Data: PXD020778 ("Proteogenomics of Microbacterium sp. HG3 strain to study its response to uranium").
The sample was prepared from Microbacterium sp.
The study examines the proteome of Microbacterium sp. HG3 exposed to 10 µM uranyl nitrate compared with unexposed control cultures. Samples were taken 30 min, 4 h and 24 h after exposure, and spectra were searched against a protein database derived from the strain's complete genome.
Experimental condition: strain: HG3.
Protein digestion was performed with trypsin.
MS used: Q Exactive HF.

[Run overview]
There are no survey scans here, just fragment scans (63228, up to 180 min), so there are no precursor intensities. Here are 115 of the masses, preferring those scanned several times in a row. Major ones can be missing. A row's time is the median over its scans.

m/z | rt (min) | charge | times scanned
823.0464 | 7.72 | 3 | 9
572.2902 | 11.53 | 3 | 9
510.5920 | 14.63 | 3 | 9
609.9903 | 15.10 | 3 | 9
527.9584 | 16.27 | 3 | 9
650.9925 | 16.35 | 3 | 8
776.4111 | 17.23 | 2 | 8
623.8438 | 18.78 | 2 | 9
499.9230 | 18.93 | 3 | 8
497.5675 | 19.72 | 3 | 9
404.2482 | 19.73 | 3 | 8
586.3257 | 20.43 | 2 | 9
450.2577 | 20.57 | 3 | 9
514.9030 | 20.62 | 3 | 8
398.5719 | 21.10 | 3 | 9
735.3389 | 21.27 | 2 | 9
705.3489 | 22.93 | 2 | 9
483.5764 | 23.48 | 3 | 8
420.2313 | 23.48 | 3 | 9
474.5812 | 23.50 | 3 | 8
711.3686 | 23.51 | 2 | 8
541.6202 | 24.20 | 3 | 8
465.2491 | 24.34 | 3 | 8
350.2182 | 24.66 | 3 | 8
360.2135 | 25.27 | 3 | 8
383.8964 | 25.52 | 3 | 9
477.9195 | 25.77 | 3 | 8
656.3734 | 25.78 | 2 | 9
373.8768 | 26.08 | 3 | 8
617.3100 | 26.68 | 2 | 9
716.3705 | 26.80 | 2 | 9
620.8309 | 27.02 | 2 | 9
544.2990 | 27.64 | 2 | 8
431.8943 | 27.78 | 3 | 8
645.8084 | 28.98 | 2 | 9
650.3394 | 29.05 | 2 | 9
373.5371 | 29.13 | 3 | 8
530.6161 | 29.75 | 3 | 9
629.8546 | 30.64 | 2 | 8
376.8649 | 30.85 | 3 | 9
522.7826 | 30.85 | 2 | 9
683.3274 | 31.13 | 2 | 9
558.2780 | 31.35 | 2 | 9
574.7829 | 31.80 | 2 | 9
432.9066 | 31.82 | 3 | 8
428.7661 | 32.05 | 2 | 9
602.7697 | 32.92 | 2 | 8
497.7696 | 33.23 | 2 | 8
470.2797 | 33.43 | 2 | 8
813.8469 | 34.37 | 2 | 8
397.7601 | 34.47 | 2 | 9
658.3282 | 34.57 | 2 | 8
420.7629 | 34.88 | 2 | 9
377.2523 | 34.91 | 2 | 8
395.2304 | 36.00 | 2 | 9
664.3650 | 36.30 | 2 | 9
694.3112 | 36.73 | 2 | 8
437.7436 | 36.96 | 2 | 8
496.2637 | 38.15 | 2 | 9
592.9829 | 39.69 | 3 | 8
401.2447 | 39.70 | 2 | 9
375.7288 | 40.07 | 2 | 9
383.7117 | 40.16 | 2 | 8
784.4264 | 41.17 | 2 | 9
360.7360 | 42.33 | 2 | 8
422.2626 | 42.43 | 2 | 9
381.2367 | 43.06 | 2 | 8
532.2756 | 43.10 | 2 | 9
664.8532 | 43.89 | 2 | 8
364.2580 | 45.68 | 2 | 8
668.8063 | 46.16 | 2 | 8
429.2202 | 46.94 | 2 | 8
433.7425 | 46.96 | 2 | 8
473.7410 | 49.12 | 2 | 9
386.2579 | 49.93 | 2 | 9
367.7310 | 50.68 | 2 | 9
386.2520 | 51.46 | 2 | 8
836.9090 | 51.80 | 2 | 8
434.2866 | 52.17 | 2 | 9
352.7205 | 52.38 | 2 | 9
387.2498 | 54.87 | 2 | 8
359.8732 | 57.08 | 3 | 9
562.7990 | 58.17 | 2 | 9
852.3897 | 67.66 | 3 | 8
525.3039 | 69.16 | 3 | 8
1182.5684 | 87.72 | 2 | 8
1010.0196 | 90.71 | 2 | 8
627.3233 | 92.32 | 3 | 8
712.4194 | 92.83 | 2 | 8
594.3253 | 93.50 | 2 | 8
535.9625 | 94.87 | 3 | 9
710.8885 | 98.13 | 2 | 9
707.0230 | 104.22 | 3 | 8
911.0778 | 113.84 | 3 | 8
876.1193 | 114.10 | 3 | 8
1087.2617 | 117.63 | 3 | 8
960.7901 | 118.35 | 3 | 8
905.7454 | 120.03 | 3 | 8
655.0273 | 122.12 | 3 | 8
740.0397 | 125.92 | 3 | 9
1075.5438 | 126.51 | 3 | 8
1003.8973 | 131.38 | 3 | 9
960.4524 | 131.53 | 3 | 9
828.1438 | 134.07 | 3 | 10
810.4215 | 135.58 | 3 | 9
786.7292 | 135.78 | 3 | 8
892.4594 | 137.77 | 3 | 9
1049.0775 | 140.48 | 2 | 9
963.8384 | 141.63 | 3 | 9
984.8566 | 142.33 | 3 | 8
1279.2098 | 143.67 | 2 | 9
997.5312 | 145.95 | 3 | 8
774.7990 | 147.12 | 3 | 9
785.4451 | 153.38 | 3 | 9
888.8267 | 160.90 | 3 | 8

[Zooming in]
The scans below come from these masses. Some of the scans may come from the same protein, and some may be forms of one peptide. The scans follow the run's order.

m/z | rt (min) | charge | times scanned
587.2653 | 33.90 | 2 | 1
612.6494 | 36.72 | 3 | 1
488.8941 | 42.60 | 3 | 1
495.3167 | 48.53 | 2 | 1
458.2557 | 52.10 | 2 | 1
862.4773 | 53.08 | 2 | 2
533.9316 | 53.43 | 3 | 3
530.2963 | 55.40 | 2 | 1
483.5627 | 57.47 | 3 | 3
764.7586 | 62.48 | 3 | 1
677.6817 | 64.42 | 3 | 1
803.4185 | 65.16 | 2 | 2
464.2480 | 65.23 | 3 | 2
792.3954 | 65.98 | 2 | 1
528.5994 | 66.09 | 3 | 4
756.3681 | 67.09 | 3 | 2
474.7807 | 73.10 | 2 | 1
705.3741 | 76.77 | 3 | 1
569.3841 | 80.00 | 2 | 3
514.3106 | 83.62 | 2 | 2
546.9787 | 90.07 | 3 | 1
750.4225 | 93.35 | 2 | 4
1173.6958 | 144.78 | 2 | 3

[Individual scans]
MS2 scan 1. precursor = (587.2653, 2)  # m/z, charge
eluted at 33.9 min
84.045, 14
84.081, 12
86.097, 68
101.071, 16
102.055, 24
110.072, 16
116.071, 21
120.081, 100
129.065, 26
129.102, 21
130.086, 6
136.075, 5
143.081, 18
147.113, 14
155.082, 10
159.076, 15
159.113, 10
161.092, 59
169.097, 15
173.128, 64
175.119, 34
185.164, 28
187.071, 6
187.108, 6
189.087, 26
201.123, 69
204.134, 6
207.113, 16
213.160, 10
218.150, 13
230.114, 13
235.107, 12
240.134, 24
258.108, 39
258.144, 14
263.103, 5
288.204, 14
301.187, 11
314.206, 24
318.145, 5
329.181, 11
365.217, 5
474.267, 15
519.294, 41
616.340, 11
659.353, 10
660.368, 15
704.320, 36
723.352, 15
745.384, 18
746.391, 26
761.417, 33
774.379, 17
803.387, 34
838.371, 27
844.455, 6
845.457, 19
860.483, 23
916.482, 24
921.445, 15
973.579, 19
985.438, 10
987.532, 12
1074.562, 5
Best candidate: TSFDGM(+15.99)PGFAK
Reliability: near certain
Protein: Exodeoxyribonuclease III (PWF71_15720, A0AAJ5VAL3, Microbacterium maritypicum)
Ion assignments: imm(K-NH3) 84.081; imm(F) 120.081; y1-H2O 129.102; y1-NH3 130.086; y1 147.113; a2 161.092; b2 189.087; y2-NH3 201.123; y2 218.150; b3-H2O 318.145; y3 365.217; y5 519.294; y7-CH4SO 659.353; y7 723.352; y8-CH4SO 774.379; y8 838.371; y9-CH4SO 921.445; y9 985.438
Probable second peptide in the scan: AGELVDDAVER [z=2] - b2 129.065; y1 175.119; b3 258.108; y4 474.267; y6 704.320; y7 803.387

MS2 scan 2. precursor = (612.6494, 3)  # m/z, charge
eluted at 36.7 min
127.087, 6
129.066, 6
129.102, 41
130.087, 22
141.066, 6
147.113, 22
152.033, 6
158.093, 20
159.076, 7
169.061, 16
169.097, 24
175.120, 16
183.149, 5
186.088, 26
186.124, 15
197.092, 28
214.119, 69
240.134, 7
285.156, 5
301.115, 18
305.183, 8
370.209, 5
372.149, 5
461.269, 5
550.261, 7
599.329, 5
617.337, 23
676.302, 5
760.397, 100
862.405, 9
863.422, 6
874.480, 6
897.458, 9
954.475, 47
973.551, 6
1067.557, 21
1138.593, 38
Best candidate: VNADGGAIALGHPLGSSGSR
Reliability: very likely
Protein: Putative beta-ketoadipyl-CoA thiolase (MLI01_12680, A0A4Y4B8Z9, Microbacterium maritypicum)
Ion assignments: int(GA) 129.066; y1-NH3 158.093; y1 175.120; int(NA) 186.088; a2 186.124; b2-NH3 197.092; b2 214.119; b3 285.156; int(NAD) 301.115; y6 550.261; y13-H2O^2+ 617.337; y8 760.397; y9 897.458; y10 954.475; y11 1067.557; y12 1138.593
Probable second peptide in the scan: SRPYGDSVVTGVGTINGR [z=3] - b6 676.302; b8 862.405; y9 874.480; y10 973.551

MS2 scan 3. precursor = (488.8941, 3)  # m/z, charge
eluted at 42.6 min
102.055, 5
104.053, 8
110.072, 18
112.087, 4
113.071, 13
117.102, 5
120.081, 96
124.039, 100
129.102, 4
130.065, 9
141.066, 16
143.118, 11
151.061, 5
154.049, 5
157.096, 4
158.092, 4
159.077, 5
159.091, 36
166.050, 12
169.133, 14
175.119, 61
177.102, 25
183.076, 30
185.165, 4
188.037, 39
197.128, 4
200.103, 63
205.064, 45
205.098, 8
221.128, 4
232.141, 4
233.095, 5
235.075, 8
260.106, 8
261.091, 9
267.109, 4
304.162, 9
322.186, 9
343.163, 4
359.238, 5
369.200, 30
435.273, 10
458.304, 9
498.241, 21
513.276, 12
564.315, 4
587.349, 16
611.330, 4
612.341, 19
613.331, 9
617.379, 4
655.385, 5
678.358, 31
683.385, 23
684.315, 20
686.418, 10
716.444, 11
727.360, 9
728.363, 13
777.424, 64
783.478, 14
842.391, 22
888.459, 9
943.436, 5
Best candidate: GM(+15.99)LGFTGTWEGHR
Reliability: near certain
Protein: Purine-nucleoside phosphorylase (deoD, A0ACD4B787, Microbacterium maritypicum)
Ion assignments: imm(E) 102.055; imm(M) 104.053; imm(H) 110.072; imm(R-NH3) 112.087; imm(F) 120.081; b2-CH4SO 141.066; y1-NH3 158.092; imm(W) 159.091; y1 175.119; b2 205.064; y3 369.200; y4 498.241; y5 684.315; y7 842.391; y8 943.436
Probable second peptide in the scan: AQVNELFR [z=2] - b2 200.103; y2 322.186; y3 435.273; y4 564.315; y5 678.358; y6 777.424

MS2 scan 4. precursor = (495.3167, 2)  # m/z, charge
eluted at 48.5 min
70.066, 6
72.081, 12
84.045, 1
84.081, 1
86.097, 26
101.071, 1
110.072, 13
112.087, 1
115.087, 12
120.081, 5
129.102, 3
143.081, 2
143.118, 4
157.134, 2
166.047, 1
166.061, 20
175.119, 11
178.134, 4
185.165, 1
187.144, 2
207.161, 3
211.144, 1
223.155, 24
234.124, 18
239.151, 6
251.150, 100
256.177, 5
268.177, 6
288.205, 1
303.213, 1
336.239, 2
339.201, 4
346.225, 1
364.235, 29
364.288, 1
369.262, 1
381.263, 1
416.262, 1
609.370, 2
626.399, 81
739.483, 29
Best candidate: LHIPIQLR
Reliability: near certain
Protein: Thioesterase family protein (PWF71_08680, A0AAJ5VEF5, Microbacterium maritypicum)
Ion assignments: imm(P) 70.066; imm(Q-NH3) 84.045; imm(L/I) 86.097; imm(Q) 101.071; imm(H) 110.072; imm(R-NH3) 112.087; y1 175.119; int(IP) 211.144; a2 223.155; b2 251.150; y2 288.205; a3 336.239; int(PIQ) 339.201; b3-H2O 346.225; b3 364.235; y3 416.262; y5-NH3 609.370; y5 626.399; y6 739.483

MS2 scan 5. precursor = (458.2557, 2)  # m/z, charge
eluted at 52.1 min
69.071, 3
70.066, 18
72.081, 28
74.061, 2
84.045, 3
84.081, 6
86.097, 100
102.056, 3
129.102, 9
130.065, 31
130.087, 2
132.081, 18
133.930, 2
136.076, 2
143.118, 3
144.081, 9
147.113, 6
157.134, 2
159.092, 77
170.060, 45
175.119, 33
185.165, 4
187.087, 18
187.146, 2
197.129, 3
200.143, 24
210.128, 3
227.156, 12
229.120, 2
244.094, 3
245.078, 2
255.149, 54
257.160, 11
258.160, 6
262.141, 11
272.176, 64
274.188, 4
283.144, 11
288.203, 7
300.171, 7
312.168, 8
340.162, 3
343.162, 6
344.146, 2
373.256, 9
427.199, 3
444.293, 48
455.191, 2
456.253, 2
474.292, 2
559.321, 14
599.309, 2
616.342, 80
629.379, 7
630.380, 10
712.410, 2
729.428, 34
Best candidate: WLGDAVVR
Reliability: near certain
Ion assignments: imm(V) 72.081; imm(L/I) 86.097; imm(W) 159.092; y1 175.119; int(GDA) 244.094; y2-NH3 257.160; a2 272.176; y2 274.188; b2 300.171; int(GDAV) 343.162; y3 373.256; y4 444.293; y5 559.321; y6 616.342; y7 729.428

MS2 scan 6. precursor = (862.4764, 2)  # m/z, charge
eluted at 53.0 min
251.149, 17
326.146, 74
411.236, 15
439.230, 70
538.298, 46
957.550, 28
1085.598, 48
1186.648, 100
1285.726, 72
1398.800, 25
Best candidate: STHLVTGAGSGIGAVLAGR
Reliability: very likely
Ion assignments: int(HL) 251.149; b3 326.146; a4 411.236; b4 439.230; b5 538.298; y11 957.550; y13 1085.598; y14 1186.648; y15 1285.726; y16 1398.800

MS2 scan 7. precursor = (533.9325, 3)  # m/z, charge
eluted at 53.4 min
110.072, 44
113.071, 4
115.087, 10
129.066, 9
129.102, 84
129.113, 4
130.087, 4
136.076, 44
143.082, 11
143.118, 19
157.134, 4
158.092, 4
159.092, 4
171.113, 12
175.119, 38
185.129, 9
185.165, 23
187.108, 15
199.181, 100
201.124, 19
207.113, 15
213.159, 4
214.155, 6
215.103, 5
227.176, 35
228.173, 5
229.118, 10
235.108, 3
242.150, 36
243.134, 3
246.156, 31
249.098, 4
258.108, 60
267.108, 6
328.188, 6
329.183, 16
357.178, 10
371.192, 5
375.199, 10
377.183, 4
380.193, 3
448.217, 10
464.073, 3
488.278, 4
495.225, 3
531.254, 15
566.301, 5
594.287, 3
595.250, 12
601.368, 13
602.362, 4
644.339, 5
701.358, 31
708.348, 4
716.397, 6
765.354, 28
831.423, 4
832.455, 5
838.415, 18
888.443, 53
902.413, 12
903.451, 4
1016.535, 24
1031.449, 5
Best candidate: AGIVDLEHGIM(+15.99)ASDR
Reliability: near certain
Ion assignments: imm(H) 110.072; b2 129.066; imm(R) 129.113; y1-NH3 158.092; y1 175.119; a3 214.155; b3 242.150; int(IVD) 328.188; y3 377.183; int(LEH) 380.193; y4 448.217; y5-CH4SO 531.254; y5 595.250; y6-CH4SO 644.339; y7-CH4SO 701.358; y6 708.348; y7 765.354; y8-CH4SO 838.415; y8 902.413; y9 1031.449

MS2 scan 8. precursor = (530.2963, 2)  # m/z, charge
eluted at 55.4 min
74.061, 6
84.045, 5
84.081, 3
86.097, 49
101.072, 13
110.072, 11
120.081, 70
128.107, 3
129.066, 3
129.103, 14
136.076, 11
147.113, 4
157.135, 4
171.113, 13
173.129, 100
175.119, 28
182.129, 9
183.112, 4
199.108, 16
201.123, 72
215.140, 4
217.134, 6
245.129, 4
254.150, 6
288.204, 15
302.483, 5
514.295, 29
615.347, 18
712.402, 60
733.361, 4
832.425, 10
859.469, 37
Best candidate: TVFPTPELR
Reliability: near certain
Ion assignments: a1 74.061; imm(E-H2O) 84.045; imm(L/I) 86.097; imm(F) 120.081; int(PT-CO) 171.113; a2 173.129; y1 175.119; b2-H2O 183.112; int(PT) 199.108; b2 201.123; int(FP-CO) 217.134; int(FP) 245.129; y2 288.204; y4 514.295; y5 615.347; y6 712.402; y7 859.469

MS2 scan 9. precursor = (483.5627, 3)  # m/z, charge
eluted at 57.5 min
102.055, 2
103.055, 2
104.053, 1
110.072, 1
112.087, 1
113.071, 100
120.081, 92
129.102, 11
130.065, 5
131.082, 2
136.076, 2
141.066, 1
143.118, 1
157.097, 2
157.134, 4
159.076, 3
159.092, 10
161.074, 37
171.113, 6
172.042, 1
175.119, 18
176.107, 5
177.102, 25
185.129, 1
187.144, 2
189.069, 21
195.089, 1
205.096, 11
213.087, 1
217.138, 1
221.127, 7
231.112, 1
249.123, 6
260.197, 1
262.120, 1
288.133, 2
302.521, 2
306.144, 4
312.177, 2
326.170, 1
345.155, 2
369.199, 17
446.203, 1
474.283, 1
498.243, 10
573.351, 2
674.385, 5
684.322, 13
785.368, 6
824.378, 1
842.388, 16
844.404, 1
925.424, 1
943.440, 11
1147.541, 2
Relative to scan 3, the neutral mass is about 15.99 Da lighter. Shared peaks include that scan's y1, y3, y4, y5, y7 and y8. Moved by the same mass: that scan's b2 to 189.069.
Best candidate: GMLGFTGTWEGHR
Reliability: near certain
Protein: Purine-nucleoside phosphorylase (deoD, A0ACD4B787, Microbacterium maritypicum)
Ion assignments: imm(E) 102.055; imm(M) 104.053; imm(H) 110.072; imm(R-NH3) 112.087; imm(F) 120.081; int(TG-CO) 131.082; int(TG-H2O) 141.066; int(LG-CO) 143.118; int(TG) 159.076; imm(W) 159.092; a2 161.074; int(LG) 171.113; y1 175.119; int(GF-CO) 177.102; b2 189.069; int(GH) 195.089; int(GF) 205.096; int(FT-CO) 221.127; int(FT-H2O) 231.112; int(FT) 249.123; int(TW) 288.133; int(GFT) 306.144; y2 312.177; int(GTW) 345.155; y3 369.199; int(TGTW) 446.203; y4 498.243; y5 684.322; y6 785.368; y7-H2O 824.378; y7 842.388; y8-H2O 925.424; y8 943.440; y10 1147.541

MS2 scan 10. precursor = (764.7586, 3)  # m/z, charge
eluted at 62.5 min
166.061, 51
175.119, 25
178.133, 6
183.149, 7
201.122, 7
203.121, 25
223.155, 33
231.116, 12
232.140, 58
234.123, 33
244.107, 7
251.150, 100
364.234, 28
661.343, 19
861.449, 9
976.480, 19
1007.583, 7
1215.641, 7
Best candidate: IHLAYRPGVPLVDTVWKDGR
Reliability: very likely
Ion assignments: y1 175.119; int(TV) 201.122; a2 223.155; y2 232.140; b2 251.150; b3 364.234; y5 661.343; y7 861.449; y8 976.480; b9 1007.583

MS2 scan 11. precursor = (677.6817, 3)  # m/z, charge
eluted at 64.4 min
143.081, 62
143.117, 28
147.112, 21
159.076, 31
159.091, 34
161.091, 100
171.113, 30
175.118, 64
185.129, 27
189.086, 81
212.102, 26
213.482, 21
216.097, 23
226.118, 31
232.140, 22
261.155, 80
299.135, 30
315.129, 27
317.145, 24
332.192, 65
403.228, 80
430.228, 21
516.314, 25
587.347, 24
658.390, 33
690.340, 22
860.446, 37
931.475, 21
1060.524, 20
Best candidate: TSQLDQAVKEASDAAIAANK
Reliability: near certain
Ion assignments: int(AA) 143.081; int(AV-CO) 143.117; y1 147.112; int(AS) 159.076; a2 161.091; int(AV) 171.113; int(AI) 185.129; b2 189.086; int(SQ) 216.097; y2 261.155; b3-H2O 299.135; int(DQA) 315.129; b3 317.145; y3 332.192; y4 403.228; b4 430.228; y5 516.314; y6 587.347; y7 658.390; y9 860.446; y10 931.475; y11 1060.524

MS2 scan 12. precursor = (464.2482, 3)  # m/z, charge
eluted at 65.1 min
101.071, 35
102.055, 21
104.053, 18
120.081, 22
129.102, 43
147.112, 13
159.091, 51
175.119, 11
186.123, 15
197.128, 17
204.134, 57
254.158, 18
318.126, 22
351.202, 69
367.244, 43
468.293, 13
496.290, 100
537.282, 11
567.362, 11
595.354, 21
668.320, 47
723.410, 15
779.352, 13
Best candidate: RPLEVQMWFGK
Reliability: near certain
Protein: Thioesterase family protein (PWF71_08680, A0AAJ5VEF5, Microbacterium maritypicum)
Ion assignments: imm(Q) 101.071; imm(E) 102.055; imm(M) 104.053; imm(F) 120.081; y1-H2O 129.102; y1 147.112; imm(W) 159.091; b3-H2O^2+ 175.119; y2-H2O 186.123; y2 204.134; b2 254.158; int(MW) 318.126; y3 351.202; b3 367.244; a4 468.293; b4 496.290; y4 537.282; a5 567.362; b5 595.354; y5 668.320; b6 723.410; y6-NH3 779.352

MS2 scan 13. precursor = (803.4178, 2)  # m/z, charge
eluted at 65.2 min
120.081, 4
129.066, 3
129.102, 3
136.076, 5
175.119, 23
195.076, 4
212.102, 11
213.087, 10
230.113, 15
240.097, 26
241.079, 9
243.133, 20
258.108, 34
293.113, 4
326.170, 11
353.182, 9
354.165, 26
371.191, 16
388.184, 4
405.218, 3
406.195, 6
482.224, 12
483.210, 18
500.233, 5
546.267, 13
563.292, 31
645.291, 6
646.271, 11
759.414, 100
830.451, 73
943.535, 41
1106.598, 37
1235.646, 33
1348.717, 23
Best candidate: QEIEYLAPVPYQR
Reliability: near certain
Protein: Thioesterase family protein (PWF71_08680, A0AAJ5VEF5, Microbacterium maritypicum)
Ion assignments: imm(Y) 136.076; y1 175.119; a2 230.113; b2-H2O 240.097; b2-NH3 241.079; int(EI) 243.133; b2 258.108; int(EY) 293.113; b3-H2O 353.182; b3-NH3 354.165; b3 371.191; int(IEY-H2O) 388.184; int(IEY) 406.195; b4-H2O 482.224; b4-NH3 483.210; b4 500.233; y4-NH3 546.267; y4 563.292; b5-H2O 645.291; b5-NH3 646.271; y6 759.414; y7 830.451; y8 943.535; y9 1106.598; y10 1235.646; y11 1348.717

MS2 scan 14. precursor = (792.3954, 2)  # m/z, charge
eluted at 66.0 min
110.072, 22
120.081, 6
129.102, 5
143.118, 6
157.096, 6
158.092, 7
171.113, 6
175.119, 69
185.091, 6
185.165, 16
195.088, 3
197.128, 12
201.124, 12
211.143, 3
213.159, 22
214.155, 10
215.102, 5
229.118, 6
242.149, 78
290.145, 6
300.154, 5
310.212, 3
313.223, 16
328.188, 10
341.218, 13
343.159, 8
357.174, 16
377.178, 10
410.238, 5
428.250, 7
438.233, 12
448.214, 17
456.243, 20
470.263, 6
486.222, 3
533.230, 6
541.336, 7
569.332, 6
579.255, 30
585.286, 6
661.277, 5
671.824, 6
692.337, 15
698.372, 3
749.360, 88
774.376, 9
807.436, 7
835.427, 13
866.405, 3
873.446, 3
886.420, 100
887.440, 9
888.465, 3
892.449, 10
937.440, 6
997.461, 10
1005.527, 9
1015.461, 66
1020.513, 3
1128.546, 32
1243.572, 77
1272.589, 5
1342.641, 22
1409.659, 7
Relative to scan 7, this peptide measures about 16.00 Da lighter. The peaks in common include scan 7's b3, y1, y3 and y4. Moved by the same mass: scan 7's y5 to 579.255, y6 to 692.337, y7 to 749.360, y8 to 886.420, y9 to 1015.461.
Best candidate: AGIVDLEHGIMASDR
Reliability: near certain
Ion assignments: imm(H) 110.072; int(GI-CO) 143.118; y1-NH3 158.092; int(GI) 171.113; y1 175.119; int(IV-CO) 185.165; int(HG) 195.088; int(DL-CO) 201.124; int(IV) 213.159; a3 214.155; int(VD) 215.102; int(DL) 229.118; b3 242.149; y2 290.145; a4 313.223; int(IVD) 328.188; b4 341.218; y3 377.178; a5 428.250; b5-H2O 438.233; y4 448.214; b5 456.243; a6 541.336; b6 569.332; y5 579.255; y12^2+ 671.824; y6 692.337; b7 698.372; y7 749.360; a8 807.436; b8 835.427; y8 886.420; b9 892.449; b10 1005.527; y9 1015.461; y10 1128.546; y11 1243.572; y12 1342.641; b14 1409.659

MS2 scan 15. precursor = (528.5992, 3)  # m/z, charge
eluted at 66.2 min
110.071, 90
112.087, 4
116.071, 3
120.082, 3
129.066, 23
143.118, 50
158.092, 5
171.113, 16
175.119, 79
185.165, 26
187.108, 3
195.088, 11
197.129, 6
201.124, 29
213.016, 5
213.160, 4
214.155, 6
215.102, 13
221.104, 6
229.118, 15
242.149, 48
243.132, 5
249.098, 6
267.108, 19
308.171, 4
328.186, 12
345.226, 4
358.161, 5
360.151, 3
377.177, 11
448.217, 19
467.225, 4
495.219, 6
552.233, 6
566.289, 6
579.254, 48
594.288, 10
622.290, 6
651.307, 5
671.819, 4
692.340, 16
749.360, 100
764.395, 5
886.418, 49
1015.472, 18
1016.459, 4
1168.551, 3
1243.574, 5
The same neutral mass as scan 14, in a different charge state and at about the same time. Shared peaks include scan 14's y4, y5, y6, y7, y8, y9, y11 and y12^2+.
Best candidate: AGIVDLEHGIMASDR
Reliability: near certain
Ion assignments: imm(H) 110.071; imm(R-NH3) 112.087; b2 129.066; int(GI-CO) 143.118; y1-NH3 158.092; int(GI) 171.113; y1 175.119; int(IV-CO) 185.165; int(VD-CO) 187.108; int(HG) 195.088; int(DL-CO) 201.124; int(IV) 213.160; a3 214.155; int(VD) 215.102; int(DL) 229.118; b3 242.149; int(LE) 243.132; int(EH-H2O) 249.098; int(EH) 267.108; int(HGI) 308.171; int(IVD) 328.186; int(DLE) 358.161; y3-NH3 360.151; y3 377.177; y4 448.217; int(DLEH) 495.219; y5 579.254; y11^2+ 622.290; y12^2+ 671.819; y6 692.340; y7 749.360; y8 886.418; y9 1015.472; y11 1243.574

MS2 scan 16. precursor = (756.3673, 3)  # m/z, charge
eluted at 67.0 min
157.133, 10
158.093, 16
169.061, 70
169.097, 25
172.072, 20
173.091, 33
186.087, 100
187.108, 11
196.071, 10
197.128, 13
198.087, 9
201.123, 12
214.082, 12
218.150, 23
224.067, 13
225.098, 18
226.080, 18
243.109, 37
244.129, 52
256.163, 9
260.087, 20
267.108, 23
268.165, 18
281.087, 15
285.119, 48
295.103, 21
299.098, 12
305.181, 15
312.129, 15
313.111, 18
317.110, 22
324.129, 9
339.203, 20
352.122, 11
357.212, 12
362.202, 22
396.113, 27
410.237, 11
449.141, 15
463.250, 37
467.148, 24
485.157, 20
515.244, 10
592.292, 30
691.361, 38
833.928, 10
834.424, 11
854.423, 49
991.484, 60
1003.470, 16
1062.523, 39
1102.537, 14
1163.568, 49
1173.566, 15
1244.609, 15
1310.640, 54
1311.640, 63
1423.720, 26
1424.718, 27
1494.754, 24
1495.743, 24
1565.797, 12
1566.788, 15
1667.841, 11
Best candidate: ANGSGDVTAALFTAHYVETGSAK
Reliability: near certain
Protein: pyridoxal kinase (pdxY, A0AAJ6ARE8, Microbacterium maritypicum)
Ion assignments: a2 158.093; b2-NH3 169.061; int(NG) 172.072; y4-NH3^2+ 173.091; b2 186.087; y2-NH3 201.123; y2 218.150; b3-H2O 225.098; b3-NH3 226.080; b3 243.109; int(TAA) 244.129; int(AAL) 256.163; int(SGD) 260.087; y3 305.181; b4-H2O 312.129; b4-NH3 313.111; int(GSGD) 317.110; int(TAAL) 357.212; y4 362.202; y5 463.250; b6-NH3 485.157; y6 592.292; y7 691.361; y16^2+ 833.928; y16^2+ M+1 834.424; y8 854.423; y9 991.484; y10 1062.523; y11 1163.568; y12 1310.640; y12 M+1 1311.640; y13 1423.720; y13 M+1 1424.718; y14 1494.754; y15 1565.797; y15 M+1 1566.788

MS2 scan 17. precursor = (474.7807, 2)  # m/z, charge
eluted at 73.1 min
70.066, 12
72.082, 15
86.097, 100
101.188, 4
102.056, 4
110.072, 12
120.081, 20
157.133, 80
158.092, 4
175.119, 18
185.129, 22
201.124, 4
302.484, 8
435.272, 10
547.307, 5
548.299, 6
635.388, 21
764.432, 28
Best candidate: ALESLFLR
Reliability: likely
Protein: Uncharacterized protein (PWF71_09230, A0AAJ5V9I9, Microbacterium maritypicum), if the peptide is right
Ion assignments: imm(L/I) 86.097; imm(E) 102.056; imm(F) 120.081; a2 157.133; y1-NH3 158.092; y1 175.119; b2 185.129; int(SL) 201.124; y3 435.272; y5 635.388; y6 764.432

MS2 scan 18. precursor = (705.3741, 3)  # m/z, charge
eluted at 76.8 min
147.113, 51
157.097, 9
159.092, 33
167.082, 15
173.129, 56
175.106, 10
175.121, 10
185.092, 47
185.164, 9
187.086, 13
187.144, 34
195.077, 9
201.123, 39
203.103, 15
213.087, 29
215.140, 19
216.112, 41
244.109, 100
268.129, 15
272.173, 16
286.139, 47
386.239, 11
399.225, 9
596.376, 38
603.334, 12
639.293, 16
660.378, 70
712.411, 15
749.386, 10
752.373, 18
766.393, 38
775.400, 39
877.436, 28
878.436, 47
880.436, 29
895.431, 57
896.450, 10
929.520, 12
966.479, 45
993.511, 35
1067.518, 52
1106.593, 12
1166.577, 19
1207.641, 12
Best candidate: no peptide assigned

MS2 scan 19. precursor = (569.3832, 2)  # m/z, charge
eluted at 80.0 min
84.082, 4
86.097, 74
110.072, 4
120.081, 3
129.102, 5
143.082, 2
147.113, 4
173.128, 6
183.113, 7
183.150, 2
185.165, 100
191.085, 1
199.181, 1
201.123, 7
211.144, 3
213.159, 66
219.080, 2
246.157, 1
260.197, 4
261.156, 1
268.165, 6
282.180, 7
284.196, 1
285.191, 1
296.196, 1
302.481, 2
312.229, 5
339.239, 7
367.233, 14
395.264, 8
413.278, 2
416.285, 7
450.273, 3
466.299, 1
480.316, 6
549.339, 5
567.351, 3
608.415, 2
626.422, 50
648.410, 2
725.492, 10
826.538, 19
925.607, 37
Best candidate: VIVTVPLGVLK
Reliability: near certain
Ion assignments: imm(K-NH3) 84.082; imm(L/I) 86.097; y1-H2O 129.102; y1 147.113; int(VT-CO) 173.128; int(VT-H2O) 183.113; int(PL-CO) 183.150; a2 185.165; int(VT) 201.123; int(PL) 211.144; b2 213.159; y2 260.197; int(PLG) 268.165; b3 312.229; int(VPLG) 367.233; b4-H2O 395.264; b4 413.278; y4 416.285; int(PLGVL) 480.316; y6 626.422; y7 725.492; y8 826.538; y9 925.607

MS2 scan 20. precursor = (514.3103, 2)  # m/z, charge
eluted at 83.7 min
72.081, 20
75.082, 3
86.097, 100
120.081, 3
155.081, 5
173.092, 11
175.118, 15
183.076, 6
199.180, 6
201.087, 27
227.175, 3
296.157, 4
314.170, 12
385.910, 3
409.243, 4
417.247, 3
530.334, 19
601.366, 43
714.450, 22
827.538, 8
Best candidate: EALIALLER
Reliability: near certain
Ion assignments: imm(L/I) 86.097; a2 173.092; y1 175.118; b2-H2O 183.076; int(LI-CO) 199.180; b2 201.087; int(LI) 227.175; b3-H2O 296.157; b3 314.170; b4-H2O 409.243; y3 417.247; y4 530.334; y5 601.366; y6 714.450; y7 827.538

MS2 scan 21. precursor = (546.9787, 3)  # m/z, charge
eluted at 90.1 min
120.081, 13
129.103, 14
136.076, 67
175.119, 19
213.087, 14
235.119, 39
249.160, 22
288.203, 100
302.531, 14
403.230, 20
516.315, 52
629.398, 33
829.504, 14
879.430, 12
Best candidate: YLPHEAVSLILDLR
Reliability: very likely
Ion assignments: imm(Y) 136.076; y1 175.119; int(PH) 235.119; a2 249.160; y2 288.203; y3 403.230; y4 516.315; y5 629.398; b8-H2O 879.430

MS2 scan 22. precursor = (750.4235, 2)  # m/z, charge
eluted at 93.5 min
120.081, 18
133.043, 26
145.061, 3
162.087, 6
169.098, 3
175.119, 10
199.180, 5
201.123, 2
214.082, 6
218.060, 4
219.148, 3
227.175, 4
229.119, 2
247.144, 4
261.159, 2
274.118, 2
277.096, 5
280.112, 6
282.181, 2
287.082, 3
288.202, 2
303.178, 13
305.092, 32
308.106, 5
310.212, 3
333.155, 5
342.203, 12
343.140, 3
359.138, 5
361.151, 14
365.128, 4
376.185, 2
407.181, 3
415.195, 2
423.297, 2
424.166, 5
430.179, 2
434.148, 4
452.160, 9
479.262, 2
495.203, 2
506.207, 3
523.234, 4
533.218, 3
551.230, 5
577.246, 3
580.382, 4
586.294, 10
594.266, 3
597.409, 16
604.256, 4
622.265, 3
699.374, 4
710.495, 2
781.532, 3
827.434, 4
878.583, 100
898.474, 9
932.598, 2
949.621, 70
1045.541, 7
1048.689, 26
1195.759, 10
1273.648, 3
Best candidate: SGC(+57.02)FVAPAIPVLLR
Reliability: near certain
Protein: pyridoxal kinase (pdxY, A0AAJ6ARE8, Microbacterium maritypicum)
Ion assignments: imm(F) 120.081; imm(C(cam)) 133.043; b2 145.061; int(AP) 169.098; y1 175.119; int(GC(+57.02)) 218.060; int(FV-CO) 219.148; int(FV) 247.144; a3 277.096; int(C(+57.02)F-CO) 280.112; int(PAI) 282.181; b3-H2O 287.082; y2 288.202; b3 305.092; int(C(+57.02)F) 308.106; int(IPV) 310.212; int(GC(+57.02)F) 365.128; int(IPVL) 423.297; a4 424.166; b4-H2O 434.148; b4 452.160; a5 523.234; b5-H2O 533.218; b5 551.230; y5-NH3 580.382; y5 597.409; b6-H2O 604.256; b6 622.265; y6 710.495; y7 781.532; y8 878.583; y9-NH3 932.598; y9 949.621; y10 1048.689; y11 1195.759
Probable second peptide in the scan: LLDLFAQLPADQR [z=2] - b2 227.175; y2 303.178; b3 342.203; y5 586.294; y7 827.434; y8 898.474; y9 1045.541; y11 1273.648

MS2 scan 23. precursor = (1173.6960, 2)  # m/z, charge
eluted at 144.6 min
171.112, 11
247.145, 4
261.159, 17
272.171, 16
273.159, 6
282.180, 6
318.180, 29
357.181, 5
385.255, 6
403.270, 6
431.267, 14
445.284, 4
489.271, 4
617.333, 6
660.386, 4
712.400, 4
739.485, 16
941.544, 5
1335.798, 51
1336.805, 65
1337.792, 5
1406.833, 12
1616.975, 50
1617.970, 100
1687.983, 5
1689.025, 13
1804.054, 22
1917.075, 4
Best candidate: AVFLLDAPLAPLTVADAVIALPR
Reliability: very likely
Ion assignments: b2 171.112; int(VF) 247.145; int(FL) 261.159; y2 272.171; int(APL) 282.180; b3 318.180; y3 385.255; a4 403.270; b4 431.267; int(FLLD) 489.271; b7-H2O 712.400; y7 739.485; y13 1335.798; y13 M+1 1336.805; y14 1406.833; y16 1616.975

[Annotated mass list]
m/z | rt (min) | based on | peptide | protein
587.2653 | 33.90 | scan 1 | TSFDGM(+15.99)PGFAK | Exodeoxyribonuclease III (A0AAJ5VAL3)
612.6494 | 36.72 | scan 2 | VNADGGAIALGHPLGSSGSR | Putative beta-ketoadipyl-CoA thiolase (A0A4Y4B8Z9)
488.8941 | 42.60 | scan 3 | GM(+15.99)LGFTGTWEGHR | deoD
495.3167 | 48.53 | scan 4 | LHIPIQLR | Thioesterase family protein (A0AAJ5VEF5)
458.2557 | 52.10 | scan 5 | WLGDAVVR | -
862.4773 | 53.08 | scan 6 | STHLVTGAGSGIGAVLAGR | -
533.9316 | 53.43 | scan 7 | AGIVDLEHGIM(+15.99)ASDR | -
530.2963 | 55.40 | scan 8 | TVFPTPELR | -
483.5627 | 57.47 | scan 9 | GMLGFTGTWEGHR | deoD
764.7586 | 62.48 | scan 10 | IHLAYRPGVPLVDTVWKDGR | -
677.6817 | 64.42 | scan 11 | TSQLDQAVKEASDAAIAANK | -
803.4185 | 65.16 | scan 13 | QEIEYLAPVPYQR | Thioesterase family protein (A0AAJ5VEF5)
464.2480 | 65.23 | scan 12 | RPLEVQMWFGK | Thioesterase family protein (A0AAJ5VEF5)
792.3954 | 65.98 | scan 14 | AGIVDLEHGIMASDR | -
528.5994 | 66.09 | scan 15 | AGIVDLEHGIMASDR | -
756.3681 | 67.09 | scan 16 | ANGSGDVTAALFTAHYVETGSAK | pdxY
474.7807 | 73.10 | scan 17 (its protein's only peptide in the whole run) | ALESLFLR (uncertain) | Uncharacterized protein (A0AAJ5V9I9), if the peptide is right (rests on one peptide)
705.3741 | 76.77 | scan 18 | unknown | -
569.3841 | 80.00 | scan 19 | VIVTVPLGVLK | -
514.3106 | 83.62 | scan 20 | EALIALLER | -
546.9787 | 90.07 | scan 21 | YLPHEAVSLILDLR | -
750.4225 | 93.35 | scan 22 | SGC(+57.02)FVAPAIPVLLR | pdxY
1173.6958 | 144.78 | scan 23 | AVFLLDAPLAPLTVADAVIALPR | -

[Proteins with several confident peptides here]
- Scans 4, 12 and 13: 3 peptides of Thioesterase family protein (PWF71_08680, A0AAJ5VEF5, Microbacterium maritypicum). These scans cover residues 9-16 and 73-96 of its 161 residues.
- Scans 16 and 22: 2 peptides of pyridoxal kinase (pdxY, A0AAJ6ARE8, Microbacterium maritypicum). These scans cover residues 118-131 and 214-236 of its 283 residues.